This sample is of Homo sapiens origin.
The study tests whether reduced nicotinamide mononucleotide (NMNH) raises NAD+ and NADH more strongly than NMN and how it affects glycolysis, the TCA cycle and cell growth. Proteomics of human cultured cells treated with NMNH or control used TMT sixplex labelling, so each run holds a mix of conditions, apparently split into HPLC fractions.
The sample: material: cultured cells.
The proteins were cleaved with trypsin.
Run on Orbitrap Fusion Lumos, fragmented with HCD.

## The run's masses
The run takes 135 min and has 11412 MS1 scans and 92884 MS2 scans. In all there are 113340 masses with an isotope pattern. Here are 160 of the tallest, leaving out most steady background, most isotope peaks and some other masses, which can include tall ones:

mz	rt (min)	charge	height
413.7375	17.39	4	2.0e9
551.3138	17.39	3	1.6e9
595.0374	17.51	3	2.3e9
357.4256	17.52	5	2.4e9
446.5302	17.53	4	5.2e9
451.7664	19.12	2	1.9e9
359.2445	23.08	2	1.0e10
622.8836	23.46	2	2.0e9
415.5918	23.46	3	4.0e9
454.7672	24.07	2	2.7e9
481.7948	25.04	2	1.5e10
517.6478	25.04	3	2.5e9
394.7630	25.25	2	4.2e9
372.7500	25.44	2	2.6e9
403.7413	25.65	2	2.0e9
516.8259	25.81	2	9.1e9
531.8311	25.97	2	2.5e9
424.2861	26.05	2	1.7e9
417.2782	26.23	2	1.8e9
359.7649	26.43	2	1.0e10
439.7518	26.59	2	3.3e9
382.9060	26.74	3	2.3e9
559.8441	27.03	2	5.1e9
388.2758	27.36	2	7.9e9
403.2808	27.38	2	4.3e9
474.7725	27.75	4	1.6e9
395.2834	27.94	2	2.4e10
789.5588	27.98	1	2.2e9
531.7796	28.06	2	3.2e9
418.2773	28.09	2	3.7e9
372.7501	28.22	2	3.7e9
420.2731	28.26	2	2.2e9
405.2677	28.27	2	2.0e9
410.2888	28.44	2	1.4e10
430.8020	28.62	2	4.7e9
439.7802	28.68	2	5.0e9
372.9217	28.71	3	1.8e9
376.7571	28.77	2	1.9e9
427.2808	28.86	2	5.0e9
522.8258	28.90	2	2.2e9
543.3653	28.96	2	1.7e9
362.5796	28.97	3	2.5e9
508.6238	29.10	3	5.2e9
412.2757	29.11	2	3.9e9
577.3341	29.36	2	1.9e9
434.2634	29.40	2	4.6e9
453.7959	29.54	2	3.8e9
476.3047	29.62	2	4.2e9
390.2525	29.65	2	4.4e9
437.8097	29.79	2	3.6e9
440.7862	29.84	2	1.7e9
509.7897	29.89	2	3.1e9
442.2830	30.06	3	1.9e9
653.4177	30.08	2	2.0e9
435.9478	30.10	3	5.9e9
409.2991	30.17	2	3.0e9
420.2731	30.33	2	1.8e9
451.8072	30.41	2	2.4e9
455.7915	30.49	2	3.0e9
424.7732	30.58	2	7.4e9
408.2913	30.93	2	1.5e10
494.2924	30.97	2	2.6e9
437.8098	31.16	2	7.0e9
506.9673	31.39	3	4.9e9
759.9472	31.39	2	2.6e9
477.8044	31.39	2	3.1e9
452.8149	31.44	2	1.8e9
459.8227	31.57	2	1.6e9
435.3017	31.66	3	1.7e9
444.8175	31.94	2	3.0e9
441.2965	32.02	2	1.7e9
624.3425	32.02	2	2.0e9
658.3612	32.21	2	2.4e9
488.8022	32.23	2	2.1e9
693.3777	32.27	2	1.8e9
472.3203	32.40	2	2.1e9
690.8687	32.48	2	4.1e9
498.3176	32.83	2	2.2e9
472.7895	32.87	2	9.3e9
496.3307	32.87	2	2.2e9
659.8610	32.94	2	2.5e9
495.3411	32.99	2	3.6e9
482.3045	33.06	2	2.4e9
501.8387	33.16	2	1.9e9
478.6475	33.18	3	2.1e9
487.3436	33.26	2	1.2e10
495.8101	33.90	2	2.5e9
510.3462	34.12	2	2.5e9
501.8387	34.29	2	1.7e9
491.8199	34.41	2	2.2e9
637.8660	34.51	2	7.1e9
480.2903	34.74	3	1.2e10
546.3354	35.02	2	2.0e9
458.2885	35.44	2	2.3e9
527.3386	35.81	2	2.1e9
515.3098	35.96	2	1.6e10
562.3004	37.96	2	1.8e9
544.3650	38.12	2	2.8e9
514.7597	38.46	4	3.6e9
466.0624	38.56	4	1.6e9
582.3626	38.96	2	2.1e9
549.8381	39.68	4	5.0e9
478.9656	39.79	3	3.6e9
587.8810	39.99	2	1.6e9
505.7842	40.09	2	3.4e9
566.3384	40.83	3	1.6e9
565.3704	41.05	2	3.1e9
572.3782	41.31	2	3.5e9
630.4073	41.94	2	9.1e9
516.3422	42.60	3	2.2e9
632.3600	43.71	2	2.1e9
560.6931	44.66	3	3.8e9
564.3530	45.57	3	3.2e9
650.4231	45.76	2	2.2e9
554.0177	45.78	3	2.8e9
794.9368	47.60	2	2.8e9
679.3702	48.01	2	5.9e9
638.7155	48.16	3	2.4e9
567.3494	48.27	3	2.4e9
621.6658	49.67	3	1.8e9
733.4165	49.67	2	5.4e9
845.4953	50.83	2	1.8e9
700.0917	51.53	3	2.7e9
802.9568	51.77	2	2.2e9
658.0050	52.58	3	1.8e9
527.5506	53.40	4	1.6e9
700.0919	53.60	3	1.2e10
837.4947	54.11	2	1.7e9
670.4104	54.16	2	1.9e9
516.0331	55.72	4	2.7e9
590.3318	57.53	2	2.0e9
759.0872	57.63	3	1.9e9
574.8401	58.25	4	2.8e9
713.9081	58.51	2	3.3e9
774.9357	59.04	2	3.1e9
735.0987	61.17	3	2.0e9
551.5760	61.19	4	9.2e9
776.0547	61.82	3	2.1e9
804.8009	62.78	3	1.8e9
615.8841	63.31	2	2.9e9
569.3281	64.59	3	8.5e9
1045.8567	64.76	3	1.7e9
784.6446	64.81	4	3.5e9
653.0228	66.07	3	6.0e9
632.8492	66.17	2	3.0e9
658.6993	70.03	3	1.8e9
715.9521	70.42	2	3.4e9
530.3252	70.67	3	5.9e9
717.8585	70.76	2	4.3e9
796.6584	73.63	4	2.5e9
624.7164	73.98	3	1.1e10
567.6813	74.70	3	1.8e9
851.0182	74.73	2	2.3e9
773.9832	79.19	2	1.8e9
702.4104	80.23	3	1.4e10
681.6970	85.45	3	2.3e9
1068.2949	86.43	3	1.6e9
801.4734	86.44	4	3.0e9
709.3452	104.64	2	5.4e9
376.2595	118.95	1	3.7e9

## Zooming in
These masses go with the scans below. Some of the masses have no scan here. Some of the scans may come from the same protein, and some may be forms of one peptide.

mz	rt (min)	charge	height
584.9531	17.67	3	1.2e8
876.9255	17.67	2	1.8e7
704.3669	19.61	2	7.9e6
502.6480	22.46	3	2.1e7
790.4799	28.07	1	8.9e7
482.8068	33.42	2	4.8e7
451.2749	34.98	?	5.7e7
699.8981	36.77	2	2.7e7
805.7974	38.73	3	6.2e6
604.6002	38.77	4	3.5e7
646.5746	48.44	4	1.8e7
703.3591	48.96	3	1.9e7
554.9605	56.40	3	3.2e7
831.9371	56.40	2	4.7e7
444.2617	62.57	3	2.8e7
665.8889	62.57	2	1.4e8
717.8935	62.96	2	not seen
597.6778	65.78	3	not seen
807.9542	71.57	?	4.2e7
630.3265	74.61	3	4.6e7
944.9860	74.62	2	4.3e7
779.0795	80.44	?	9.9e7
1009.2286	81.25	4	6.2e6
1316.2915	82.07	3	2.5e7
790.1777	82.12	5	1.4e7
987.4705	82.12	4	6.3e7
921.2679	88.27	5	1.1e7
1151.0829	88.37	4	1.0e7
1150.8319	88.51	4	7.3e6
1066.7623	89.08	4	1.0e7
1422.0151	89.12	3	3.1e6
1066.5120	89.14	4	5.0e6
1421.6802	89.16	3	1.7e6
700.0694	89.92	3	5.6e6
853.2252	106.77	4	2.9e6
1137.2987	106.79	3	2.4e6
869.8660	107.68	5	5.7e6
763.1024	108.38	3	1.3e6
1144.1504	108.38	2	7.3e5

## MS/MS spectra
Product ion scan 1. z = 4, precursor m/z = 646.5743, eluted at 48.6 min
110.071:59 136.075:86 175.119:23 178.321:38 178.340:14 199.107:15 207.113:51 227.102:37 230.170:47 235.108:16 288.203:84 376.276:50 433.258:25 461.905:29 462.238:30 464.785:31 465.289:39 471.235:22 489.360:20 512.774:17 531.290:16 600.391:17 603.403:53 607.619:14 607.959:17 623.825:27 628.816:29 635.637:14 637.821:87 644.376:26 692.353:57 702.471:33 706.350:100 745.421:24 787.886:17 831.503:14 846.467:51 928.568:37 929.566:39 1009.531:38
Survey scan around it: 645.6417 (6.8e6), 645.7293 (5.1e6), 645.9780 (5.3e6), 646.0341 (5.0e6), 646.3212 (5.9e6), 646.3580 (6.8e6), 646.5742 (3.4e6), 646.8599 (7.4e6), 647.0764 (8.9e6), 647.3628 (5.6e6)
Peptide call: [+229.1629]-QGPGPSRDYSHYYTTIQDLR, probability 99%
Protein: Keratin, type I cytoskeletal 19 (KRT19, P08727) (or a close relative)
What each peak is: {"706.350": "b11++", "637.821": "b10++", "136.075": "imm. Y", "288.203": "y2+", "110.071": "imm. H", "846.467": "y7+", "230.170": "intact tag", "1009.531": "y8+", "628.816": "b10-H2O++", "644.376": "y5+", "745.421": "y6+", "175.119": "y1+", "471.235": "b11+++", "512.774": "b8++", "787.886": "b12++", "531.290": "y4+"}

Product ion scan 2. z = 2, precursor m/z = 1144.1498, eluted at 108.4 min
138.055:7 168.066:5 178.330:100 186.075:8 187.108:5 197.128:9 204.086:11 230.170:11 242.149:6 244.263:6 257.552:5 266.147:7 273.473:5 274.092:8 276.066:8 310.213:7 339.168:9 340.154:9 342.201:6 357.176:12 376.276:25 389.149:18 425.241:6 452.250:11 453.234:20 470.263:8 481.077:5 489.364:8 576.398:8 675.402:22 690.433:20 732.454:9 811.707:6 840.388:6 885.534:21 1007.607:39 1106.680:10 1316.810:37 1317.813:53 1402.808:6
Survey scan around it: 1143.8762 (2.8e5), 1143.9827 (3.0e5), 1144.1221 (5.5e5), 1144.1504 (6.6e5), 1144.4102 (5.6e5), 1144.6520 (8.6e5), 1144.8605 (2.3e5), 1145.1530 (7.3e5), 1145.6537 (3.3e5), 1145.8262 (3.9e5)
Peptide call: QLDLLC[+57.0215]DIPLVGFINSLK[+229.1629], probability 99%
Protein: U3 small nucleolar RNA-interacting protein 2 (RRP9, O43818)
What each peak is: {"1317.813": "y10+ iso1", "1007.607": "y7+", "1316.810": "y10+", "376.276": "y1+", "453.234": "b4-NH3+", "690.433": "y4+", "389.149": "int. LC[+57.0215]D", "357.176": "b3+", "230.170": "intact tag", "452.250": "b4-H2O+", "1106.680": "y8+", "339.168": "b3-H2O+", "340.154": "b3-NH3+", "489.364": "y2+", "470.263": "b4+", "576.398": "y3+", "310.213": "int. PLV", "242.149": "b2+", "840.388": "b7-H2O+", "342.201": "int. LDL"}

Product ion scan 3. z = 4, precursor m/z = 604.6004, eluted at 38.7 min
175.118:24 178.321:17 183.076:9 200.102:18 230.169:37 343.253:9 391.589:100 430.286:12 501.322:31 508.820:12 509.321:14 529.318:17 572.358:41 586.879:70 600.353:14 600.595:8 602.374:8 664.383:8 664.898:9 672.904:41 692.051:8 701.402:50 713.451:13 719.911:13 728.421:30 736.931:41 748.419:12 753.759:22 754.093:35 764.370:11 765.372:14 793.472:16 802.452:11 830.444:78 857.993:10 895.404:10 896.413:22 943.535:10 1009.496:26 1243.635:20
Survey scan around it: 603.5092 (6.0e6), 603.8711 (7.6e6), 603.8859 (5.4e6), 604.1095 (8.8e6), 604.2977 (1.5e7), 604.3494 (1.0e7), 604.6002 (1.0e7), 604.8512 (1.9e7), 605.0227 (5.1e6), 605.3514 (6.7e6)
Peptide call: [+229.1629]-LSAAEEIQGDGPK[+229.1629]K[+229.1629]ER, probability 99%
Protein: Protein PAT1 homolog 1 (PATL1, Q86TB9)
What each peak is: {"391.589": "y6+++", "830.444": "b6+", "586.879": "y6++", "701.402": "b5+", "572.358": "b4+", "736.931": "y9++", "672.904": "y8++", "230.169": "intact tag", "501.322": "b3+", "728.421": "y9-NH3++", "175.118": "y1+", "1243.635": "b10+", "529.318": "y10+++", "793.472": "y10++", "430.286": "b2+", "802.452": "a6+", "943.535": "b7+", "857.993": "y11++", "343.253": "b1+", "664.383": "y8-NH3++"}

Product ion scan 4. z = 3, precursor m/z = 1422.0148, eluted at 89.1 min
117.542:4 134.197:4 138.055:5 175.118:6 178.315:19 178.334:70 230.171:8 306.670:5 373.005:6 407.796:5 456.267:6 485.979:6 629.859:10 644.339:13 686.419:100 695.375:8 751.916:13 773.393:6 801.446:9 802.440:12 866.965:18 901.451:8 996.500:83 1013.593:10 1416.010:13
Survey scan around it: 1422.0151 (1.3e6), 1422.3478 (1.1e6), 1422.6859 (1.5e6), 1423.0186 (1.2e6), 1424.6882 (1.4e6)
Peptide call: [+229.1629]-GLEDEQK[+229.1629]MLTESGDPEEEEEEEEELVDPLTTVR as its M+1 isotope, probability 90%
Protein: Cytochrome b-c1 complex subunit 6-like, mitochondrial (UQCRHL, A0A096LP55) (or a close relative)
What each peak is: {"686.419": "y6+", "996.500": "b14++", "866.965": "b11++", "1416.010": "p-NH3+++", "751.916": "b9++", "644.339": "b4+", "802.440": "b10++", "629.859": "b7++", "1013.593": "y9+", "801.446": "y7+", "901.451": "b6+", "230.171": "intact tag", "695.375": "b8++", "175.118": "y1+", "773.393": "b5+"}

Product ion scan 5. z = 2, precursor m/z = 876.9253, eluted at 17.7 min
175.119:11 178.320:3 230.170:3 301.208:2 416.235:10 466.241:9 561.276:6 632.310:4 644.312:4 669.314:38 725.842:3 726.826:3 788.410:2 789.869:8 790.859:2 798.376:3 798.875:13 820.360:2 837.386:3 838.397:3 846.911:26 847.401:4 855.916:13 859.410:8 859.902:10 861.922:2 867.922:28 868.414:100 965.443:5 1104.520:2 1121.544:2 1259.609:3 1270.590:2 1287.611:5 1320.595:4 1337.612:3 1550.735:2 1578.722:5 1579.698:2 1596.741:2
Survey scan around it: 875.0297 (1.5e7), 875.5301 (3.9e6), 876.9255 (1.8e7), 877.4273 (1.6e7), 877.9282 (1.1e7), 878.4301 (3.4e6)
Peptide call: [+229.1629]-ADSERQNQEYQR, probability 99%
Protein: Keratin, type I cytoskeletal 19 (KRT19, P08727) (or a close relative)
What each peak is: {"868.414": "p-NH3++", "669.314": "y10++", "867.922": "p-H2O++", "175.119": "y1+", "416.235": "b2+", "466.241": "y3+", "789.869": "b11++", "561.276": "y8++", "1287.611": "b9+", "965.443": "y7+", "1578.722": "b11+", "632.310": "b4+", "644.312": "b9++", "1320.595": "y10-NH3+", "230.170": "intact tag", "1259.609": "a9+", "726.826": "y11++", "725.842": "b10++", "1337.612": "y10+", "837.386": "y6+", "1121.544": "y8+", "788.410": "b5+", "301.208": "b1+", "1270.590": "b9-NH3+", "820.360": "y6-NH3+", "1104.520": "y8-NH3+", "1550.735": "a11+"}

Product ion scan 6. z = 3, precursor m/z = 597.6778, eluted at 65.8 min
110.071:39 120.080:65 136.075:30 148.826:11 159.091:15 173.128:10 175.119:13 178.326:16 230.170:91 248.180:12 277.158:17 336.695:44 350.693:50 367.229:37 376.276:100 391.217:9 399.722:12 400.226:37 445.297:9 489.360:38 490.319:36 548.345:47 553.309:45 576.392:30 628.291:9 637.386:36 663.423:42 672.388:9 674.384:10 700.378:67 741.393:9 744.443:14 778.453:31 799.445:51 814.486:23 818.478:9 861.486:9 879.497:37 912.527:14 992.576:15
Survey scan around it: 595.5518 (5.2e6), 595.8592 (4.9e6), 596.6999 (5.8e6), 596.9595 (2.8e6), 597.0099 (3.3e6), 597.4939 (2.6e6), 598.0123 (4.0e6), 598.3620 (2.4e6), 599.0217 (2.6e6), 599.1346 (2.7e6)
Peptide call: [+229.1629]-HWFVLTDSSLK[+229.1629], probability 99%
Protein: TRIO and F-actin-binding protein (TRIOBP, Q9H2D6)
What each peak is: {"376.276": "y1+", "230.170": "intact tag", "700.378": "b3+", "120.080": "imm. F", "799.445": "b4+", "350.693": "b3++", "553.309": "b2+", "663.423": "y4+", "110.071": "imm. H", "489.360": "y2+", "879.497": "y6+", "367.229": "b1+", "400.226": "b4++", "778.453": "y5+", "576.392": "y3+", "277.158": "b2++", "159.091": "imm. W", "992.576": "y7+", "912.527": "b5+", "672.388": "a3+", "861.486": "y6-H2O+", "391.217": "b4-H2O++"}

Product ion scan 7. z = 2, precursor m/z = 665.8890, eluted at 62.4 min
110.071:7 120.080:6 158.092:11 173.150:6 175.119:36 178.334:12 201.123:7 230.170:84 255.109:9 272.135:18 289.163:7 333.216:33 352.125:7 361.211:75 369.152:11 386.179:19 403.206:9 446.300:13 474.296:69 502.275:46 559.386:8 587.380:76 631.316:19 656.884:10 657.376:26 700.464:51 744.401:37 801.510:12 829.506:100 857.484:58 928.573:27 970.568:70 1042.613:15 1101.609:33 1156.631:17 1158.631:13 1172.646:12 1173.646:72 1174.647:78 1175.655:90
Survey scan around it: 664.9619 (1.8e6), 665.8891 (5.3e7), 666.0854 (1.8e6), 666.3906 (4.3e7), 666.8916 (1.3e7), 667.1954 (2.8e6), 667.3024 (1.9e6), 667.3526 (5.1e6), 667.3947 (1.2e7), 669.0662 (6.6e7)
Peptide call: [+229.1629]-MILLEVNNR, probability 99%
Protein: Actin-related protein 2/3 complex subunit 2 (ARPC2, O15144)
What each peak is: {"829.506": "b5+", "230.170": "intact tag", "587.380": "b3+", "361.211": "b1+", "970.568": "y8+", "474.296": "b2+", "857.484": "y7+", "700.464": "b4+", "502.275": "y4+", "744.401": "y6+", "175.119": "y1+", "333.216": "a1+", "928.573": "b6+", "657.376": "p-NH3++", "631.316": "y5+", "386.179": "y3-NH3+", "272.135": "y2-NH3+", "1042.613": "b7+", "446.300": "a2+", "801.510": "a5+", "158.092": "y1-NH3+", "656.884": "p-H2O++", "403.206": "y3+", "559.386": "a3+", "289.163": "y2+"}

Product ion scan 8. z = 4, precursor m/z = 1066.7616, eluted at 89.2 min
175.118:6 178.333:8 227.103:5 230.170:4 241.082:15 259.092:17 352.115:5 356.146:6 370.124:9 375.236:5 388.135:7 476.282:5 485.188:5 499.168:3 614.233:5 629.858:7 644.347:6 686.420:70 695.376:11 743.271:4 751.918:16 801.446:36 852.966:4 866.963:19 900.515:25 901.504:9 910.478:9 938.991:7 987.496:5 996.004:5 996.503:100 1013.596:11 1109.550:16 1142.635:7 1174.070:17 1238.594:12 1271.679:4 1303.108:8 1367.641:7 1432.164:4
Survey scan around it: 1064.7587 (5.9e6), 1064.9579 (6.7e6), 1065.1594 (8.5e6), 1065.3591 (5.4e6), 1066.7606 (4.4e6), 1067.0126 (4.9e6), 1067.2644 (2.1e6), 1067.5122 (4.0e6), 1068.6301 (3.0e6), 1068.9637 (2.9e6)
Peptide call: [+229.1629]-GLEDEQK[+229.1629]MLTESGDPEEEEEEEEELVDPLTTVR as its M+1 isotope, probability 99%
Protein: Cytochrome b-c1 complex subunit 6-like, mitochondrial (UQCRHL, A0A096LP55) (or a close relative)
What each peak is: {"996.503": "b14++", "686.420": "y6+", "801.446": "y7+", "900.515": "y8+", "866.963": "b11++", "1174.070": "b17++", "259.092": "int. EE", "751.918": "b9++", "1109.550": "b16++", "241.082": "int. EE-H2O", "1238.594": "b18++", "1013.596": "y9+", "695.376": "b8++", "910.478": "b12++", "370.124": "int. EEE-H2O", "1303.108": "b19++", "938.991": "b13++", "388.135": "int. EEE", "1142.635": "y10+", "1367.641": "b20++", "629.858": "b7++", "175.118": "y1+", "644.347": "b4+", "356.146": "int. PEE", "476.282": "y4+", "614.233": "int. PEEEE", "485.188": "int. PEEE", "987.496": "b14-H2O++", "375.236": "y3+", "227.103": "int. PE", "743.271": "int. PEEEEE", "1271.679": "y11+", "230.170": "intact tag", "1432.164": "b21++"}

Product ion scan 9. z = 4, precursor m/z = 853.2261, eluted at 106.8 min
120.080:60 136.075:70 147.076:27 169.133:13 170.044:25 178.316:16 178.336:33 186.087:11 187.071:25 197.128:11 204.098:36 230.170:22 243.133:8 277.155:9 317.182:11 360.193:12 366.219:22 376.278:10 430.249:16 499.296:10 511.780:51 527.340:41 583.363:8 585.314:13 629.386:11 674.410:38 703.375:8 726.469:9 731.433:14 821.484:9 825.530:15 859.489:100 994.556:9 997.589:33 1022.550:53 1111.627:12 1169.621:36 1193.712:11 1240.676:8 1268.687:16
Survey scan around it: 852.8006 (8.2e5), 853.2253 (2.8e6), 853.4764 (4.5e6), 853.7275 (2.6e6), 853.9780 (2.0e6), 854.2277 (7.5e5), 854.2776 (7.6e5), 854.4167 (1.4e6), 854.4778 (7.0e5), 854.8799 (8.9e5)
Peptide call: [+229.1629]-SPLFGQYFVLENPGTIK[+229.1629]VGDPVYLLGQ, probability 90%
Protein: Mitochondrial amidoxime-reducing component 1 (MTARC1, Q5VT66)
What each peak is: {"859.489": "b6+", "136.075": "imm. Y", "120.080": "imm. F", "1022.550": "b7+", "527.340": "b3+", "674.410": "b4+", "1169.621": "b8+", "204.098": "y2+", "147.076": "y1+", "187.071": "y2-NH3+", "230.170": "intact tag", "1268.687": "b9+", "731.433": "b5+", "169.133": "int. PV-CO", "360.193": "int. PVY", "186.087": "y2-H2O+", "629.386": "int. K[+229.1629]VGD", "197.128": "int. PV", "317.182": "y3+", "277.155": "int. YL", "726.469": "int. PGTIK[+229.1629]", "994.556": "a7+", "243.133": "int. LE"}

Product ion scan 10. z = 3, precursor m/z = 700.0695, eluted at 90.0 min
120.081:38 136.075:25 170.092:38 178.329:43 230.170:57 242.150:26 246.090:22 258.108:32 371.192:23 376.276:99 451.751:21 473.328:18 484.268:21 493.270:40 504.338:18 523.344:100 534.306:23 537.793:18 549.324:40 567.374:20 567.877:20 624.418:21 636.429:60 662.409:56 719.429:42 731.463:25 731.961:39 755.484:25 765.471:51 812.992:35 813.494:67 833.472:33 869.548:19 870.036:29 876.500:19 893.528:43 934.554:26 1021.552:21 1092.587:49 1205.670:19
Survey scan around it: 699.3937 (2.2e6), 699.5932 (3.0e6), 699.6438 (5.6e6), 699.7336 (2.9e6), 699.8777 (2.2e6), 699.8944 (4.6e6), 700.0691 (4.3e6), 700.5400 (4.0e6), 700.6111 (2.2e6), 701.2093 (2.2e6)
Peptide call: no reliable match

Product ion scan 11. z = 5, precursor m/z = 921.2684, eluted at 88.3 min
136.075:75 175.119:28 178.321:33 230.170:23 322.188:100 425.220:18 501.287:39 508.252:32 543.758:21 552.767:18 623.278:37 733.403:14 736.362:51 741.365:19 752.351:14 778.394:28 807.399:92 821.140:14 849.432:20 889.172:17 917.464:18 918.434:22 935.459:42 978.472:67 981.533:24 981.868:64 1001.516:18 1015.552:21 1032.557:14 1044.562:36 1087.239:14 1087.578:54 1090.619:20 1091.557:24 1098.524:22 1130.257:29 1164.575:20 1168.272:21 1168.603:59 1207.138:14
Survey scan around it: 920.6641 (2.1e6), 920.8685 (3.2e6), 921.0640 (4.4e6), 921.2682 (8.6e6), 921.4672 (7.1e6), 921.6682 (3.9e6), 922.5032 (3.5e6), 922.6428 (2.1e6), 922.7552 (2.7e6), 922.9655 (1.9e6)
Peptide call: [+229.1629]-GVDYNAEIPFEK[+229.1629]K[+229.1629]PALGFYDTSEENYQALDADFR as its M+2 isotope, probability 90%
Protein: Cell division cycle 5-like protein (CDC5L, Q99459)
What each peak is: {"322.188": "y2+", "807.399": "y7+", "136.075": "imm. Y", "978.472": "b7+", "981.868": "b20+++ iso1", "1168.603": "b25+++ iso1", "1087.578": "b23+++ iso1", "736.362": "y6+", "935.459": "y8+", "501.287": "b3+", "623.278": "y5+", "508.252": "y4+", "1130.257": "b24+++", "175.119": "y1+", "778.394": "b5+", "1091.557": "b8+", "981.533": "b20+++", "230.170": "intact tag", "918.434": "y8-NH3+", "1098.524": "y9+", "1168.272": "b25+++", "849.432": "b6+", "917.464": "p-NH3^5", "1087.239": "b23+++"}

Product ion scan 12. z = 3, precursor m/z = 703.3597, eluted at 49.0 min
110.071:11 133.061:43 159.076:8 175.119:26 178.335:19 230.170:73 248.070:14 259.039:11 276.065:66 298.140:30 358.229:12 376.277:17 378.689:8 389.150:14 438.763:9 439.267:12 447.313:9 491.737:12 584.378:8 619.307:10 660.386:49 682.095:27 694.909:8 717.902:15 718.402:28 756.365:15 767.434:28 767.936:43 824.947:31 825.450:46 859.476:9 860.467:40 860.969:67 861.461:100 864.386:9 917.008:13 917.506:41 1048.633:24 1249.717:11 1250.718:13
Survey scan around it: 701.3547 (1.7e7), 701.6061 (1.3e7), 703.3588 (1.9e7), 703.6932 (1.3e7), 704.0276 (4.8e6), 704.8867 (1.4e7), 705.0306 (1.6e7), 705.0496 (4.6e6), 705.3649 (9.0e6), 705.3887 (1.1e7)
Peptide call: DC[+57.0215]LADVDTK[+229.1629]PAYQNLR, probability 99%
Protein: Biorientation of chromosomes in cell division protein 1-like 1 (BOD1L1, Q8NFC6) (or a close relative)
What each peak is: {"861.461": "y7+", "230.170": "intact tag", "860.969": "y13++ iso1", "276.065": "b2+", "660.386": "y9++", "825.450": "y12++ iso1", "767.936": "y11++ iso1", "860.467": "y13++", "824.947": "y12++", "767.434": "y11++", "175.119": "y1+", "717.902": "y10++", "248.070": "a2+", "389.150": "b3+", "917.008": "y14++"}

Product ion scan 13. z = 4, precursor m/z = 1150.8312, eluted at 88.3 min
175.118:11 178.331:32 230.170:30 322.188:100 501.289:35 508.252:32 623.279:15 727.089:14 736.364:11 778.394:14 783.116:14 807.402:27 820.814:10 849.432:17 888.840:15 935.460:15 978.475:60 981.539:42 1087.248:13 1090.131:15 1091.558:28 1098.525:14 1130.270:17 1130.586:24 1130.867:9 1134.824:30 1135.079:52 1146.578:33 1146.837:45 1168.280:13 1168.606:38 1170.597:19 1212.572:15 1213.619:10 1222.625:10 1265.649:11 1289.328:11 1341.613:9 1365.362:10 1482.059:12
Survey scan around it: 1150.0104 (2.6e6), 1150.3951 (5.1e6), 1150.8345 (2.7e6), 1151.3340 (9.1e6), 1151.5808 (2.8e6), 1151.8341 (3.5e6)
Peptide call: [+229.1629]-GVDYNAEIPFEK[+229.1629]K[+229.1629]PALGFYDTSEENYQALDADFR, probability 99%
Protein: Cell division cycle 5-like protein (CDC5L, Q99459)
What each peak is: {"322.188": "y2+", "978.475": "b7+", "1146.837": "p-NH3++++ iso1", "981.539": "b20+++", "1168.606": "b25+++ iso1", "501.289": "b3+", "1146.578": "p-NH3++++", "508.252": "y4+", "230.170": "intact tag", "1091.558": "b8+", "807.402": "y7+", "1170.597": "y26+++", "1130.270": "b24+++", "849.432": "b6+", "888.840": "b18+++", "623.279": "y5+", "1212.572": "y10+", "1090.131": "b13++", "935.460": "y8+", "1098.525": "y9+", "727.089": "b13+++", "778.394": "b5+", "783.116": "b15+++", "1168.280": "b25+++", "1087.248": "b23+++", "175.118": "y1+", "736.364": "y6+", "1222.625": "b26+++", "820.814": "b16+++", "1341.613": "y11+"}

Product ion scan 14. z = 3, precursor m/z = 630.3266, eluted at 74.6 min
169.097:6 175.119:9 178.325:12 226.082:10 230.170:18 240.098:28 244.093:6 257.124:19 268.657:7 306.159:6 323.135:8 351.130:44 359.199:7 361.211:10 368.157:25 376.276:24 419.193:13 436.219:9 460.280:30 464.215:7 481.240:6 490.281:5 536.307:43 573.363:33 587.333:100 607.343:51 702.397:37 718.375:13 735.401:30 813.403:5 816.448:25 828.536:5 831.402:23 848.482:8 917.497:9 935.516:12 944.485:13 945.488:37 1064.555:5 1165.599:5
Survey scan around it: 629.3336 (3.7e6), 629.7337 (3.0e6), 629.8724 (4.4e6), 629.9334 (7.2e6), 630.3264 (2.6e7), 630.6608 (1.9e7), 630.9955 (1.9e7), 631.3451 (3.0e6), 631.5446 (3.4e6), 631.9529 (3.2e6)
Peptide call: [+229.1629]-MVIENELEDPAIMR, probability 99%
Protein: Protein PAT1 homolog 1 (PATL1, Q86TB9)
What each peak is: {"587.333": "y5+", "945.488": "b6+", "573.363": "b3+", "460.280": "b2+", "816.448": "b5+", "831.402": "y7+", "230.170": "intact tag", "944.485": "y8+", "226.082": "int. EN-H2O", "361.211": "b1+", "175.119": "y1+", "917.497": "a6+", "169.097": "int. PA", "306.159": "y2+", "244.093": "int. EN", "490.281": "y4+"}

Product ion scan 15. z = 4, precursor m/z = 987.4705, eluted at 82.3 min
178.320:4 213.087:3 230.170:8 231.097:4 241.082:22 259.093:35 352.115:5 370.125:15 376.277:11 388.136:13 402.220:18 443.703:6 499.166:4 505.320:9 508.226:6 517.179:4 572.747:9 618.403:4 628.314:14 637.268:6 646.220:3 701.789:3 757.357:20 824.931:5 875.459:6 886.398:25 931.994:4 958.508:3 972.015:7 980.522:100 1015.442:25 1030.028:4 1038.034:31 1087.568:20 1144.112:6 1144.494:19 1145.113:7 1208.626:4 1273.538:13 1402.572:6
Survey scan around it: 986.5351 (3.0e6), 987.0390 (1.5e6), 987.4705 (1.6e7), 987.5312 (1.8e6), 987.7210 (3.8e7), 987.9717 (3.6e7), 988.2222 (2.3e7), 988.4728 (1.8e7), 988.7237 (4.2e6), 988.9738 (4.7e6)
Peptide call: [+229.1629]-GDPEEEEEEEEELVDPLTTVREQC[+57.0215]EQLEK[+229.1629], probability 99%
Protein: Cytochrome b-c1 complex subunit 6-like, mitochondrial (UQCRHL, A0A096LP55) (or a close relative)
What each peak is: {"980.522": "y14++", "259.093": "int. EE", "1038.034": "y15++", "1015.442": "b7+", "886.398": "b6+", "241.082": "int. EE-H2O", "757.357": "b5+", "1087.568": "y16++", "1144.494": "b8+", "402.220": "b2+", "370.125": "int. EEE-H2O", "628.314": "b4+", "1273.538": "b9+", "388.136": "int. EEE", "376.277": "y1+", "505.320": "y2+", "230.170": "intact tag", "972.015": "y14-NH3++", "875.459": "y12++", "1144.112": "y17++", "1402.572": "b10+", "824.931": "y11++", "618.403": "y3+", "517.179": "int. EEEE", "1208.626": "y18++", "231.097": "int. EE-CO", "931.994": "y13++", "213.087": "int. DP"}

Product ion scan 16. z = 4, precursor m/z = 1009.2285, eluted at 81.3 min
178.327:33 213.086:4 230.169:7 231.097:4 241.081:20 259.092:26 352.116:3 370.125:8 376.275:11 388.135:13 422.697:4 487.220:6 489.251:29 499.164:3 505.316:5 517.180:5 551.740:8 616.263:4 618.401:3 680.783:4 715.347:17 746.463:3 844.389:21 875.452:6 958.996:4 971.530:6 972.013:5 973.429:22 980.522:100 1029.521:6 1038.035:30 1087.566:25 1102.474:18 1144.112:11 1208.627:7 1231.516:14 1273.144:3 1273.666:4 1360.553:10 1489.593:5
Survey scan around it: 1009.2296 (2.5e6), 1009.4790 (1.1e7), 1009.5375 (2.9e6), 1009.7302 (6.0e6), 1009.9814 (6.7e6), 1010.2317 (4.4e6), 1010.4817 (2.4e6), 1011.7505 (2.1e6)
Compared with scan 15, this peptide measures about 87.03 Da heavier. Shared peaks include that scan's y2+, y3+, y12++, y14++, y15++, y16++, y17++ and y18++. Shifted by that mass: scan 15's b2+ to 489.251 (b3+ here), b4+ to 715.347 (b5+ here), b5+ to 844.389 (b6+ here), b6+ to 973.429 (b7+ here), b7+ to 1102.474 (b8+ here).
Peptide call: [+229.1629]-SGDPEEEEEEEEELVDPLTTVREQC[+57.0215]EQLEK[+229.1629], probability 99%
Protein: Cytochrome b-c1 complex subunit 6-like, mitochondrial (UQCRHL, A0A096LP55) (or a close relative)
What each peak is: {"980.522": "y14++", "1038.035": "y15++", "489.251": "b3+", "259.092": "int. EE", "1087.566": "y16++", "973.429": "b7+", "844.389": "b6+", "241.081": "int. EE-H2O", "1102.474": "b8+", "715.347": "b5+", "1231.516": "b9+", "388.135": "int. EEE", "1144.112": "y17++", "376.275": "y1+", "1360.553": "b10+", "370.125": "int. EEE-H2O", "230.169": "intact tag", "1208.627": "y18++", "875.452": "y12++", "1029.521": "y15-NH3++", "972.013": "y14-NH3++", "505.316": "y2+", "1489.593": "b11+", "517.180": "int. EEEE", "231.097": "int. EE-CO", "213.086": "int. DP", "618.401": "y3+", "746.463": "y4+", "1273.144": "y19++"}

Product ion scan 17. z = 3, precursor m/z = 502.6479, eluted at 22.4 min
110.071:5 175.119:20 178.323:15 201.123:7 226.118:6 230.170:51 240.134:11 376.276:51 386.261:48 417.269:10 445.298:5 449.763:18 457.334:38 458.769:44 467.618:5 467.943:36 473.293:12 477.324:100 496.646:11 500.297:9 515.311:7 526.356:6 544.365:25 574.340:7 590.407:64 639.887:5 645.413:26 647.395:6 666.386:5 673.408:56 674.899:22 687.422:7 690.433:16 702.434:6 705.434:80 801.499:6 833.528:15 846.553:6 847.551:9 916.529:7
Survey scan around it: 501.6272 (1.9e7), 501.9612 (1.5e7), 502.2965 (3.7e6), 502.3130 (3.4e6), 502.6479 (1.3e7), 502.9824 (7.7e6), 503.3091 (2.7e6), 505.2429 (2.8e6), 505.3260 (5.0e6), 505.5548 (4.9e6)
Peptide call: K[+229.1629]VHHANLTK[+229.1629], probability 50%
Protein: CXADR-like membrane protein (CLMP, Q9H6B4), if the peptide is right
What each peak is: {"477.324": "y2+", "590.407": "y3+", "376.276": "y1+", "230.170": "intact tag", "458.769": "b6++", "457.334": "b2+", "449.763": "b6-H2O++", "496.646": "p-H2O+++", "916.529": "b6+", "515.311": "b7++", "687.422": "y4-NH3+", "110.071": "imm. H"}

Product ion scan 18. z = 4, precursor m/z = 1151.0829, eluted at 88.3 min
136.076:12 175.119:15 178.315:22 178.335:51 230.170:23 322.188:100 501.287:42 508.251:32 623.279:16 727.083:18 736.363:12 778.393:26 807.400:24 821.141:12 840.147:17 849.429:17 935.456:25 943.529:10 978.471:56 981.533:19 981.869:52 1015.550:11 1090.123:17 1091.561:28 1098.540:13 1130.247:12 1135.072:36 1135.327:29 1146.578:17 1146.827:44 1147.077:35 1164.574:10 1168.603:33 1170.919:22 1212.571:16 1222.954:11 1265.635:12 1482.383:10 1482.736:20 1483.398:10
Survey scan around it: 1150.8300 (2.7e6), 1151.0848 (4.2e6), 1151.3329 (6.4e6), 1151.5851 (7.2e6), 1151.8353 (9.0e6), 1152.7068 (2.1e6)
Peptide call: [+229.1629]-GVDYNAEIPFEK[+229.1629]K[+229.1629]PALGFYDTSEENYQALDADFR as its M+1 isotope, probability 90%
Protein: Cell division cycle 5-like protein (CDC5L, Q99459)
What each peak is: {"322.188": "y2+", "978.471": "b7+", "981.869": "b20+++ iso1", "1146.827": "p-NH3++++ iso1", "501.287": "b3+", "1147.077": "p-NH3++++ iso2", "508.251": "y4+", "1091.561": "b8+", "778.393": "b5+", "935.456": "y8+", "807.400": "y7+", "230.170": "intact tag", "981.533": "b20+++", "727.083": "b13+++", "849.429": "b6+", "1090.123": "b13++", "1146.578": "p-NH3++++", "1212.571": "y10+", "623.279": "y5+", "175.119": "y1+", "736.363": "y6+", "1130.247": "b24+++", "136.076": "imm. Y"}

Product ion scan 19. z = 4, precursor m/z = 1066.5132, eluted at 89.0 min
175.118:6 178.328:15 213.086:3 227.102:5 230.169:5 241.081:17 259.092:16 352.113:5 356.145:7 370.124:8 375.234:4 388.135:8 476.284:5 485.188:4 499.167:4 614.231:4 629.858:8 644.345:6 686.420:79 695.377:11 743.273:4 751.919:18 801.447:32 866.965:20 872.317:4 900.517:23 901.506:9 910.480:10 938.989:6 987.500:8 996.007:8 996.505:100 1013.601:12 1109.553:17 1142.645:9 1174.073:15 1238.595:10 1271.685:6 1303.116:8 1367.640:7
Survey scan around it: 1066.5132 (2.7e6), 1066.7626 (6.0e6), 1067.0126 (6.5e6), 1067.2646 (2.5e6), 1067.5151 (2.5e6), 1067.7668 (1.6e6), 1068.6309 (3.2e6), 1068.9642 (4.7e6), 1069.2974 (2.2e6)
Peptide call: [+229.1629]-GLEDEQK[+229.1629]MLTESGDPEEEEEEEEELVDPLTTVR, probability 99%
Protein: Cytochrome b-c1 complex subunit 6-like, mitochondrial (UQCRHL, A0A096LP55) (or a close relative)
What each peak is: {"996.505": "b14++", "686.420": "y6+", "801.447": "y7+", "900.517": "y8+", "866.965": "b11++", "751.919": "b9++", "1109.553": "b16++", "241.081": "int. EE-H2O", "259.092": "int. EE", "1174.073": "b17++", "1013.601": "y9+", "695.377": "b8++", "910.480": "b12++", "1238.595": "b18++", "1142.645": "y10+", "987.500": "b14-H2O++", "1303.116": "b19++", "629.858": "b7++", "370.124": "int. EEE-H2O", "388.135": "int. EEE", "1367.640": "b20++", "356.145": "int. PEE", "644.345": "b4+", "938.989": "b13++", "175.118": "y1+", "1271.685": "y11+", "227.102": "int. PE", "476.284": "y4+", "230.169": "intact tag", "485.188": "int. PEEE", "375.234": "y3+", "614.231": "int. PEEEE", "743.273": "int. PEEEEE", "213.086": "int. DP"}

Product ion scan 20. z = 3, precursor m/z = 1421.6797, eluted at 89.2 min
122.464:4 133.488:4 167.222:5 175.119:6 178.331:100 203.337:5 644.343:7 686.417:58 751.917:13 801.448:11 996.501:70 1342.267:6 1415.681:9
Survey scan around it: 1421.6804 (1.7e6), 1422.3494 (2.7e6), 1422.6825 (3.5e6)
Same neutral mass as scan 19, at another charge and at about the same time. The peaks in common include that scan's b4+, b9++, b14++, y1+, y6+ and y7+.
Peptide call: [+229.1629]-GLEDEQK[+229.1629]MLTESGDPEEEEEEEEELVDPLTTVR, probability 60%
Protein: Cytochrome b-c1 complex subunit 6-like, mitochondrial (UQCRHL, A0A096LP55) (or a close relative), if the peptide is right
What each peak is: {"996.501": "b14++", "686.417": "y6+", "751.917": "b9++", "801.448": "y7+", "1415.681": "p-H2O+++", "644.343": "b4+", "175.119": "y1+"}

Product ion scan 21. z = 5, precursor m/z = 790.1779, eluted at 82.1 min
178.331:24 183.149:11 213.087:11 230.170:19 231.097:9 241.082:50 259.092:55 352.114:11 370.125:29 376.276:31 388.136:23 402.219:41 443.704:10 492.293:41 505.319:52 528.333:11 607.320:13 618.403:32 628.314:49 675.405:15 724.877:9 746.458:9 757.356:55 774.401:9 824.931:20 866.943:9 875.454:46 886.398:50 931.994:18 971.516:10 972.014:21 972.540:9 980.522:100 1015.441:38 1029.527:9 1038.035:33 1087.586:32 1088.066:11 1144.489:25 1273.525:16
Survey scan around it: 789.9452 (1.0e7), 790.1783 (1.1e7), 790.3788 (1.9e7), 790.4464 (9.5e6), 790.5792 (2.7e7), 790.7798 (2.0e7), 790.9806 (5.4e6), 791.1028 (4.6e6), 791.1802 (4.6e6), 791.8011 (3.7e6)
Same neutral mass as scan 15, in a different charge state and at about the same time. The peaks in common include scan 15's y1+, y2+, y3+, y11++, y12++, y13++, y14++ and y15++.
Peptide call: [+229.1629]-GDPEEEEEEEEELVDPLTTVREQC[+57.0215]EQLEK[+229.1629], probability 99%
Protein: Cytochrome b-c1 complex subunit 6-like, mitochondrial (UQCRHL, A0A096LP55) (or a close relative)
What each peak is: {"980.522": "y14++", "259.092": "int. EE", "757.356": "b5+", "505.319": "y2+", "886.398": "b6+", "241.082": "int. EE-H2O", "628.314": "b4+", "875.454": "y12++", "402.219": "b2+", "1015.441": "b7+", "1038.035": "y15++", "618.403": "y3+", "376.276": "y1+", "370.125": "int. EEE-H2O", "1144.489": "b8+", "388.136": "int. EEE", "972.014": "y14-NH3++", "824.931": "y11++", "230.170": "intact tag", "931.994": "y13++", "1273.525": "b9+", "213.087": "int. DP", "971.516": "y14-H2O++", "774.401": "y10++", "746.458": "y4+", "231.097": "int. EE-CO", "866.943": "y12-NH3++", "724.877": "y9++", "1029.527": "y15-NH3++"}

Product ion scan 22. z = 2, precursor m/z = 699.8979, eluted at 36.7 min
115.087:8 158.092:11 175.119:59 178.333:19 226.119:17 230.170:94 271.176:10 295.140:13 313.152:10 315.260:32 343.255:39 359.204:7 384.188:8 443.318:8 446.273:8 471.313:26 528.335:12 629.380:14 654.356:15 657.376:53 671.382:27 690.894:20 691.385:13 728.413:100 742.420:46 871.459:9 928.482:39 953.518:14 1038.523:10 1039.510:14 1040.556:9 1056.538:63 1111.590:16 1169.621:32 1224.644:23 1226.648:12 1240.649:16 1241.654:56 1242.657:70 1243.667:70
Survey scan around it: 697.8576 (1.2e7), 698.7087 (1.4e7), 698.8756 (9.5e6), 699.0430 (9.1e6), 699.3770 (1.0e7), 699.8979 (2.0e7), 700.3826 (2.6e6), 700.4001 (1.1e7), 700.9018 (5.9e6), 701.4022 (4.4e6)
Peptide call: [+229.1629]-LQGEAPQSALR, probability 99%
Protein: TRIO and F-actin-binding protein (TRIOBP, Q9H2D6)
What each peak is: {"728.413": "b5+", "230.170": "intact tag", "1056.538": "y10+", "175.119": "y1+", "657.376": "b4+", "742.420": "y7+", "928.482": "y9+", "343.255": "b1+", "315.260": "a1+", "671.382": "y6+", "471.313": "b2+", "690.894": "p-H2O++", "226.119": "int. PQ", "1111.590": "b9+", "654.356": "y6-NH3+", "629.380": "a4+", "1039.510": "y10-NH3+", "953.518": "b7+", "295.140": "int. PQS-H2O", "691.385": "p-NH3++", "528.335": "b3+", "158.092": "y1-NH3+", "1038.523": "y10-H2O+", "313.152": "int. PQS", "271.176": "y2-NH3+", "1040.556": "b8+", "871.459": "y8+", "443.318": "a2+", "384.188": "int. APQS", "446.273": "y4+"}

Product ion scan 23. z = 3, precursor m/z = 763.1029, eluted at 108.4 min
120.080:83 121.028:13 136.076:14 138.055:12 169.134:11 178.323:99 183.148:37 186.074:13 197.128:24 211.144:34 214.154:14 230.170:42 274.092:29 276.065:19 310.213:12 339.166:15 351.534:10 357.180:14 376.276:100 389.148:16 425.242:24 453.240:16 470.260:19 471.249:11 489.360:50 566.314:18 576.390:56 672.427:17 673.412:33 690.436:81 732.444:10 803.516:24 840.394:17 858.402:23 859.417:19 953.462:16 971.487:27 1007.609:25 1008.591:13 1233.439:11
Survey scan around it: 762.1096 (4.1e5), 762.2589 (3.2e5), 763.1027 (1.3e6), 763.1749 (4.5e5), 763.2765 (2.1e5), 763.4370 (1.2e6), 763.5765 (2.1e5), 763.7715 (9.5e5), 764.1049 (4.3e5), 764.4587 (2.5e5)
Same neutral mass as scan 2, at another charge and at about the same time. Recurring here: that scan's b3+, b4+, y1+, y2+, y3+, y4+ and y7+.
Peptide call: QLDLLC[+57.0215]DIPLVGFINSLK[+229.1629], probability 99%
Protein: U3 small nucleolar RNA-interacting protein 2 (RRP9, O43818)
What each peak is: {"376.276": "y1+", "120.080": "imm. F", "690.436": "y4+", "576.390": "y3+", "489.360": "y2+", "230.170": "intact tag", "183.148": "int. IP-CO", "211.144": "int. IP", "673.412": "y4-NH3+", "971.487": "b8+", "1007.609": "y7+", "803.516": "y5+", "858.402": "b7+", "276.065": "int. C[+57.0215]D", "470.260": "b4+", "566.314": "b5-NH3+", "672.427": "y4-H2O+", "840.394": "b7-H2O+", "389.148": "int. LC[+57.0215]D", "339.166": "b3-H2O+", "214.154": "a2+", "357.180": "b3+", "310.213": "int. PLV"}

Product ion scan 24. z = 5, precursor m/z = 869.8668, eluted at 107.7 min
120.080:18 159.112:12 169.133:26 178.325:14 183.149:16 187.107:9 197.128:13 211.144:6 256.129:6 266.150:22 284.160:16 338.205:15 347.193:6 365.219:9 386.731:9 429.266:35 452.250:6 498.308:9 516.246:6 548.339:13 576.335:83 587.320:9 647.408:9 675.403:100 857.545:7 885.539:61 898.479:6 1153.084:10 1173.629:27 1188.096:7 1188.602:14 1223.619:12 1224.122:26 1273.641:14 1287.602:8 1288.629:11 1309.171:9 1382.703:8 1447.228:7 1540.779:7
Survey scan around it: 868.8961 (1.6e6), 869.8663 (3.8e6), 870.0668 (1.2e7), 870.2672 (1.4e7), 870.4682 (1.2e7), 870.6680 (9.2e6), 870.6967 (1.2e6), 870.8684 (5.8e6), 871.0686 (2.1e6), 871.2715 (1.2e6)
Peptide call: unassigned

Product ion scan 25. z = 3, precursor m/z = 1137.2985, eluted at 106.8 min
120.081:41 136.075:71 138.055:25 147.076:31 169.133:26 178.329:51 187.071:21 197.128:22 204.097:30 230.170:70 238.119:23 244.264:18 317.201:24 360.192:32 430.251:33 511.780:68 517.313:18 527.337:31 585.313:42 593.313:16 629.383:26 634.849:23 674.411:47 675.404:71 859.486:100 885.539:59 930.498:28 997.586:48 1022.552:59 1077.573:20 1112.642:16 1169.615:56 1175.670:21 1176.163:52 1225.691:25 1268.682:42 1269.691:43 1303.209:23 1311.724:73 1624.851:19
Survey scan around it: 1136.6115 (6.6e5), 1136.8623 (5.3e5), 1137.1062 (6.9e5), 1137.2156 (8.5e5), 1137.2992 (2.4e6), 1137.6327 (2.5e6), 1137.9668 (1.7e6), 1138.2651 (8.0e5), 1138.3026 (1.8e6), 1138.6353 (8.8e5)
The same neutral mass as scan 9, at another charge and at about the same time. The peaks in common include that scan's b3+, b4+, b6+, b7+, b8+, b9+, y1+ and y2+.
Peptide call: [+229.1629]-SPLFGQYFVLENPGTIK[+229.1629]VGDPVYLLGQ, probability 90%
Protein: Mitochondrial amidoxime-reducing component 1 (MTARC1, Q5VT66)
What each peak is: {"859.486": "b6+", "136.075": "imm. Y", "230.170": "intact tag", "1022.552": "b7+", "1169.615": "b8+", "1176.163": "b17++ iso1", "674.411": "b4+", "1269.691": "b9+ iso1", "1268.682": "b9+", "120.081": "imm. F", "360.192": "int. PVY", "527.337": "b3+", "147.076": "y1+", "204.097": "y2+", "629.383": "int. K[+229.1629]VGD", "317.201": "b1+", "1175.670": "b17++", "187.071": "y2-NH3+", "1624.851": "b12+"}

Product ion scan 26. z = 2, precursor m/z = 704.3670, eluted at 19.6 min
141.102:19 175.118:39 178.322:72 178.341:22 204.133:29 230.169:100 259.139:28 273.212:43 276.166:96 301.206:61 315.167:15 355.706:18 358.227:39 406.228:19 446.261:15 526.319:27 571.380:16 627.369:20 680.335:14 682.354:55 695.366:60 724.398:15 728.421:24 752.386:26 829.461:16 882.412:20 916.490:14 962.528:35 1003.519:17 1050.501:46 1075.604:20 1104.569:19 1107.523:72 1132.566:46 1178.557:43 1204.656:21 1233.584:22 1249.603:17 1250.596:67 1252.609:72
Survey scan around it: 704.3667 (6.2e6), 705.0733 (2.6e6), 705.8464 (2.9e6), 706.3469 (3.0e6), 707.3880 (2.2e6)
Peptide call: [+229.1629]-AGPATTTSSETR, probability 99%
Protein: Biorientation of chromosomes in cell division protein 1-like 1 (BOD1L1, Q8NFC6)
What each peak is: {"230.169": "intact tag", "276.166": "y2+", "1107.523": "y11+", "301.206": "b1+", "695.366": "p-H2O++", "1132.566": "b10+", "1050.501": "y10+", "273.212": "a1+", "358.227": "b2+", "175.118": "y1+", "259.139": "y2-NH3+", "526.319": "b4+", "627.369": "b5+", "882.412": "y8+", "1104.569": "a10+", "1003.519": "b9+", "829.461": "b7+", "916.490": "b8+"}

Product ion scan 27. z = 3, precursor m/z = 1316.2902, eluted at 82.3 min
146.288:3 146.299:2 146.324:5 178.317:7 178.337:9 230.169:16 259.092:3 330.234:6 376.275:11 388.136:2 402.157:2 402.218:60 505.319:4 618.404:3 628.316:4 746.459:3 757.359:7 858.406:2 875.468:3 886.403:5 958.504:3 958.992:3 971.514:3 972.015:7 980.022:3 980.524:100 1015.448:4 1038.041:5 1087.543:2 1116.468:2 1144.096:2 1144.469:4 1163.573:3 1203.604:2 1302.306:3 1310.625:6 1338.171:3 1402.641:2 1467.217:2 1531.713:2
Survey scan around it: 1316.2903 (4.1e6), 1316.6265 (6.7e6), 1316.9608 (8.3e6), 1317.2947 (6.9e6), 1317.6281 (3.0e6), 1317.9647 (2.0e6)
The same neutral mass as scan 15, in a different charge state and at about the same time. Shared peaks include scan 15's b8+, y1+, y2+, y3+, y12++, y14++, y15++ and y17++.
Peptide call: [+229.1629]-GDPEEEEEEEEELVDPLTTVREQC[+57.0215]EQLEK[+229.1629], probability 99%
Protein: Cytochrome b-c1 complex subunit 6-like, mitochondrial (UQCRHL, A0A096LP55) (or a close relative)
What each peak is: {"980.524": "y14++", "402.218": "b2+", "230.169": "intact tag", "376.275": "y1+", "757.359": "b5+", "972.015": "y14-NH3++", "1310.625": "p-NH3+++", "886.403": "b6+", "1038.041": "y15++", "1144.469": "b8+", "628.316": "b4+", "1015.448": "b7+", "505.319": "y2+", "971.514": "y14-H2O++", "746.459": "y4+", "259.092": "int. EE", "618.404": "y3+", "875.468": "y12++", "1144.096": "y17++", "388.136": "int. EEE", "858.406": "a6+"}

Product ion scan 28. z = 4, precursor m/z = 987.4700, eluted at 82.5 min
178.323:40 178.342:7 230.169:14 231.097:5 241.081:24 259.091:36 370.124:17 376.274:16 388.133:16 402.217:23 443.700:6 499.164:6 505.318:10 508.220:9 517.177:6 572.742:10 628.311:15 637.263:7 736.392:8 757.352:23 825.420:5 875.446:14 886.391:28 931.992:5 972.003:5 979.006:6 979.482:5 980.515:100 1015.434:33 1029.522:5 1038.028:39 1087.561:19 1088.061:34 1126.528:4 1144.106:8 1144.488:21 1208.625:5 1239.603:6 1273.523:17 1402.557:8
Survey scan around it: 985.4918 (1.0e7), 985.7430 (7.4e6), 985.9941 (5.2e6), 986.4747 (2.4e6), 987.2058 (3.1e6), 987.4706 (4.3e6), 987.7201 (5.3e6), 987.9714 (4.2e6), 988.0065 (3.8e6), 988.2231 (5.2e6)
The same precursor as scan 15 and at about the same time. The peaks in common include scan 15's y2+, y12++, y13++, y14++, y15++, y16++, y17++ and y18++.
Peptide call: [+229.1629]-GDPEEEEEEEEELVDPLTTVREQC[+57.0215]EQLEK[+229.1629], probability 99%
Protein: Cytochrome b-c1 complex subunit 6-like, mitochondrial (UQCRHL, A0A096LP55) (or a close relative)
What each peak is: {"980.515": "y14++", "1038.028": "y15++", "259.091": "int. EE", "1088.061": "y16++ iso1", "1015.434": "b7+", "886.391": "b6+", "241.081": "int. EE-H2O", "757.352": "b5+", "402.217": "b2+", "1144.488": "b8+", "1087.561": "y16++", "370.124": "int. EEE-H2O", "1273.523": "b9+", "388.133": "int. EEE", "376.274": "y1+", "628.311": "b4+", "230.169": "intact tag", "875.446": "y12++", "505.318": "y2+", "1144.106": "y17++", "1402.557": "b10+", "517.177": "int. EEEE", "231.097": "int. EE-CO", "972.003": "y14-NH3++", "931.992": "y13++", "1029.522": "y15-NH3++", "1208.625": "y18++"}

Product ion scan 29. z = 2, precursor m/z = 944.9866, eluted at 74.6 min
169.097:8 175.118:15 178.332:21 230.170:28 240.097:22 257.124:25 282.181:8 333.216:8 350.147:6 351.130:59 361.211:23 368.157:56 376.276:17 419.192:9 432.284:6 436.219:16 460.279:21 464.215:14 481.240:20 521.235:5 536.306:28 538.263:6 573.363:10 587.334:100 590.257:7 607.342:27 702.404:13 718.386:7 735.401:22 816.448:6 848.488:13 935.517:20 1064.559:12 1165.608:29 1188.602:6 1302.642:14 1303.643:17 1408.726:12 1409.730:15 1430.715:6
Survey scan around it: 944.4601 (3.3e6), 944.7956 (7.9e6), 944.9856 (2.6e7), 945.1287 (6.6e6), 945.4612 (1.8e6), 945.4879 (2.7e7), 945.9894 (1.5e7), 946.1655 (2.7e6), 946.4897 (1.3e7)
Same neutral mass as scan 14, at another charge and at about the same time. The peaks in common include scan 14's b1+, b2+, b3+, b5+, y1+ and y5+.
Peptide call: [+229.1629]-MVIENELEDPAIMR, probability 99%
Protein: Protein PAT1 homolog 1 (PATL1, Q86TB9)
What each peak is: {"587.334": "y5+", "230.170": "intact tag", "361.211": "b1+", "460.279": "b2+", "1303.643": "b9+ iso1", "175.118": "y1+", "1302.642": "b9+", "702.404": "b4+", "573.363": "b3+", "333.216": "a1+", "282.181": "int. PAI", "432.284": "a2+", "816.448": "b5+"}

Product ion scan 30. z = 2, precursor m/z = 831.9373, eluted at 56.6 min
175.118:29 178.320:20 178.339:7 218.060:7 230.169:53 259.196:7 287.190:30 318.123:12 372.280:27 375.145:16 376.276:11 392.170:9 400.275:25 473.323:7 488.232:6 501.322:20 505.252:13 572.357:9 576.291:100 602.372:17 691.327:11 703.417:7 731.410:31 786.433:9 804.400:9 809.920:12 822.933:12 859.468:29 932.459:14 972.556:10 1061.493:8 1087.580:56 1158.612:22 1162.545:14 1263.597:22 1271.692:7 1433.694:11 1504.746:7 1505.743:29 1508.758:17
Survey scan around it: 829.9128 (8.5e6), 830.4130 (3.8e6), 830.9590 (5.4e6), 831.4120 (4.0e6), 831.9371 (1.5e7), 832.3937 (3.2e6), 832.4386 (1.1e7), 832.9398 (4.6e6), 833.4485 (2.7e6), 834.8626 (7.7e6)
Peptide call: [+229.1629]-GITTEQLDALGC[+57.0215]R, probability 99%
Protein: Queuine tRNA-ribosyltransferase catalytic subunit 1 (QTRT1, Q9BXR0)
What each peak is: {"576.291": "y5+", "1087.580": "b8+", "230.169": "intact tag", "731.410": "b5+", "287.190": "b1+", "175.118": "y1+", "859.468": "b6+", "372.280": "a2+", "400.275": "b2+", "1158.612": "b9+", "1263.597": "y11+", "501.322": "b3+", "602.372": "b4+", "375.145": "y3-NH3+", "1162.545": "y10+", "932.459": "y8+", "505.252": "y4+", "822.933": "p-H2O++", "318.123": "y2-NH3+", "972.556": "b7+", "392.170": "y3+", "804.400": "y7+", "1061.493": "y9+", "703.417": "a5+", "1271.692": "b10+", "259.196": "a1+", "218.060": "int. GC[+57.0215]", "473.323": "a3+", "488.232": "y4-NH3+"}

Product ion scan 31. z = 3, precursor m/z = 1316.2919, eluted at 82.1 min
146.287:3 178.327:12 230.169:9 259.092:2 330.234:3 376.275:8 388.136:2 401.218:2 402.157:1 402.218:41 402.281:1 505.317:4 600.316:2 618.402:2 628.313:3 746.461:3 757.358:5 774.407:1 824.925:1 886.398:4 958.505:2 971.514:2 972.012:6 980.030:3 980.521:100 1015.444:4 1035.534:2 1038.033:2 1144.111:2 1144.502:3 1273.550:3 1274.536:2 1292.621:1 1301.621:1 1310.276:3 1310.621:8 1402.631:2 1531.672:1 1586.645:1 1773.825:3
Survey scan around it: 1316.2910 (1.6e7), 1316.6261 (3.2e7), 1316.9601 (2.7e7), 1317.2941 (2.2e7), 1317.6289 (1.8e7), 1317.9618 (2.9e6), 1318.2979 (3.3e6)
The same neutral mass as scan 21, in a different charge state and at about the same time. Recurring here: that scan's y1+, y2+, y3+, y4+, y10++, y11++, y14++ and y15++.
Peptide call: [+229.1629]-GDPEEEEEEEEELVDPLTTVREQC[+57.0215]EQLEK[+229.1629], probability 99%
Protein: Cytochrome b-c1 complex subunit 6-like, mitochondrial (UQCRHL, A0A096LP55) (or a close relative)
What each peak is: {"980.521": "y14++", "402.218": "b2+", "230.169": "intact tag", "1310.621": "p-NH3+++", "376.275": "y1+", "972.012": "y14-NH3++", "757.358": "b5+", "1015.444": "b7+", "886.398": "b6+", "505.317": "y2+", "746.461": "y4+", "628.313": "b4+", "1310.276": "p-H2O+++", "1038.033": "y15++", "1144.111": "y17++", "618.402": "y3+", "971.514": "y14-H2O++", "259.092": "int. EE", "1035.534": "y6+", "388.136": "int. EEE", "600.316": "a4+", "824.925": "y11++", "774.407": "y10++"}

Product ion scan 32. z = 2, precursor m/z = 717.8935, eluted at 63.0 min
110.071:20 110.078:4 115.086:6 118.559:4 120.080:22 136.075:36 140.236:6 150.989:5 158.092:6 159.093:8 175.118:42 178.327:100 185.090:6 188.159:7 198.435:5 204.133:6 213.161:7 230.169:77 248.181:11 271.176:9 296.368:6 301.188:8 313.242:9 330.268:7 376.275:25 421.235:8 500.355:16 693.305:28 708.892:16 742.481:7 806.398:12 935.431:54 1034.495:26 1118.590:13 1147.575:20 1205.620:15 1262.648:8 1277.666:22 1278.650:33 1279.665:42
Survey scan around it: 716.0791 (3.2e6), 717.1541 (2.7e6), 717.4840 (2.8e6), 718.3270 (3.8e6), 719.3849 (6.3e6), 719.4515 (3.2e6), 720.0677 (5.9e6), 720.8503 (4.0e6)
Peptide call: [+229.1629]-SSC[+57.0215]ELEVLLR, probability 99%
Protein: TRIO and F-actin-binding protein (TRIOBP, Q9H2D6)
What each peak is: {"230.169": "intact tag", "935.431": "b6+", "175.118": "y1+", "693.305": "b4+", "1034.495": "b7+", "1147.575": "b8+", "708.892": "p-H2O++", "500.355": "y4+", "1118.590": "y9+", "806.398": "b5+", "271.176": "y2-NH3+", "742.481": "y6+", "158.092": "y1-NH3+"}

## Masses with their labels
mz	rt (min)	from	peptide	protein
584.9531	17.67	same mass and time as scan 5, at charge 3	[+229.1629]-ADSERQNQEYQR	KRT19 (or a close relative)
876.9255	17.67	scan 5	[+229.1629]-ADSERQNQEYQR	KRT19 (or a close relative)
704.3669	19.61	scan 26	[+229.1629]-AGPATTTSSETR	BOD1L1
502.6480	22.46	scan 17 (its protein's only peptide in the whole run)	K[+229.1629]VHHANLTK[+229.1629] (uncertain)	CLMP, if the peptide is right (rests on one peptide)
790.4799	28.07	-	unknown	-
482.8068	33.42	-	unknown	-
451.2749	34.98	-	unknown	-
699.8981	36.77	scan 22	[+229.1629]-LQGEAPQSALR	TRIOBP
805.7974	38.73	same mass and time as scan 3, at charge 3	[+229.1629]-LSAAEEIQGDGPK[+229.1629]K[+229.1629]ER	PATL1
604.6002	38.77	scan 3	[+229.1629]-LSAAEEIQGDGPK[+229.1629]K[+229.1629]ER	PATL1
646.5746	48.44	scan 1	[+229.1629]-QGPGPSRDYSHYYTTIQDLR	KRT19 (or a close relative)
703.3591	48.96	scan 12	DC[+57.0215]LADVDTK[+229.1629]PAYQNLR	BOD1L1 (or a close relative)
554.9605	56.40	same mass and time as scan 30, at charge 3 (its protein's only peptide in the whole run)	[+229.1629]-GITTEQLDALGC[+57.0215]R	QTRT1 (rests on one peptide)
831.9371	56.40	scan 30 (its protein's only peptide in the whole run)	[+229.1629]-GITTEQLDALGC[+57.0215]R	QTRT1 (rests on one peptide)
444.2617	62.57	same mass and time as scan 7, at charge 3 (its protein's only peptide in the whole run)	[+229.1629]-MILLEVNNR	ARPC2 (rests on one peptide)
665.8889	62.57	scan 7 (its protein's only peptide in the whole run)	[+229.1629]-MILLEVNNR	ARPC2 (rests on one peptide)
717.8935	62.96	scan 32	[+229.1629]-SSC[+57.0215]ELEVLLR	TRIOBP
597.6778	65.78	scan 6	[+229.1629]-HWFVLTDSSLK[+229.1629]	TRIOBP
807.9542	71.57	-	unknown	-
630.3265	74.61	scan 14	[+229.1629]-MVIENELEDPAIMR	PATL1
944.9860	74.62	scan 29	[+229.1629]-MVIENELEDPAIMR	PATL1
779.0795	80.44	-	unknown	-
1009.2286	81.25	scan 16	[+229.1629]-SGDPEEEEEEEEELVDPLTTVREQC[+57.0215]EQLEK[+229.1629]	UQCRHL (or a close relative)
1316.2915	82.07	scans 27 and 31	[+229.1629]-GDPEEEEEEEEELVDPLTTVREQC[+57.0215]EQLEK[+229.1629]	UQCRHL (or a close relative)
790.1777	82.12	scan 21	[+229.1629]-GDPEEEEEEEEELVDPLTTVREQC[+57.0215]EQLEK[+229.1629]	UQCRHL (or a close relative)
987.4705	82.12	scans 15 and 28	[+229.1629]-GDPEEEEEEEEELVDPLTTVREQC[+57.0215]EQLEK[+229.1629]	UQCRHL (or a close relative)
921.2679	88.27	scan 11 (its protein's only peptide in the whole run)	[+229.1629]-GVDYNAEIPFEK[+229.1629]K[+229.1629]PALGFYDTSEENYQALDADFR as its M+2 isotope	CDC5L (rests on one peptide)
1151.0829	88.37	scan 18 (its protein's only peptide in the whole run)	[+229.1629]-GVDYNAEIPFEK[+229.1629]K[+229.1629]PALGFYDTSEENYQALDADFR as its M+1 isotope	CDC5L (rests on one peptide)
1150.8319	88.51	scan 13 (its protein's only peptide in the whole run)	[+229.1629]-GVDYNAEIPFEK[+229.1629]K[+229.1629]PALGFYDTSEENYQALDADFR	CDC5L (rests on one peptide)
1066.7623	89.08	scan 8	[+229.1629]-GLEDEQK[+229.1629]MLTESGDPEEEEEEEEELVDPLTTVR as its M+1 isotope	UQCRHL (or a close relative)
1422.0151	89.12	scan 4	[+229.1629]-GLEDEQK[+229.1629]MLTESGDPEEEEEEEEELVDPLTTVR as its M+1 isotope	UQCRHL (or a close relative)
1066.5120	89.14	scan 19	[+229.1629]-GLEDEQK[+229.1629]MLTESGDPEEEEEEEEELVDPLTTVR	UQCRHL (or a close relative)
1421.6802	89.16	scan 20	[+229.1629]-GLEDEQK[+229.1629]MLTESGDPEEEEEEEEELVDPLTTVR (uncertain)	UQCRHL (or a close relative), if the peptide is right
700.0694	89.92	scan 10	unknown	-
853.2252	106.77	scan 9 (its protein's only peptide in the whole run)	[+229.1629]-SPLFGQYFVLENPGTIK[+229.1629]VGDPVYLLGQ	MTARC1 (rests on one peptide)
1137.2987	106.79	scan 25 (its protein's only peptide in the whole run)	[+229.1629]-SPLFGQYFVLENPGTIK[+229.1629]VGDPVYLLGQ	MTARC1 (rests on one peptide)
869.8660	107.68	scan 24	unknown	-
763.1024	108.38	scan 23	QLDLLC[+57.0215]DIPLVGFINSLK[+229.1629]	RRP9
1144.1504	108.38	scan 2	QLDLLC[+57.0215]DIPLVGFINSLK[+229.1629]	RRP9

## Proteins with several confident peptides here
- Scans 1 and 5: 2 peptides of Keratin, type I cytoskeletal 19 (KRT19, P08727). These scans cover residues 119-138 and 354-365 of its 400 residues.
- Scans 3, 14 and 29: 2 peptides of Protein PAT1 homolog 1 (PATL1, Q86TB9). These scans cover residues 93-106 and 443-458 of its 770 residues.
- Scans 4, 8, 15, 16, 19, 21, 27, 28 and 31: 3 peptides of Cytochrome b-c1 complex subunit 6-like, mitochondrial (UQCRHL, A0A096LP55). These scans cover residues 2-42 of its 91 residues. Each could also come from a close relative. Scan 20 may belong here too.
- Scans 6, 22 and 32: 3 peptides of TRIO and F-actin-binding protein (TRIOBP, Q9H2D6). These scans cover residues 1810-1820, 2084-2094 and 2278-2287 of its 2365 residues.
- Scans 12 and 26: 2 peptides of Biorientation of chromosomes in cell division protein 1-like 1 (BOD1L1, Q8NFC6). These scans cover residues 73-88 and 1535-1546 of its 3051 residues. 1 of the peptides could also come from a close relative.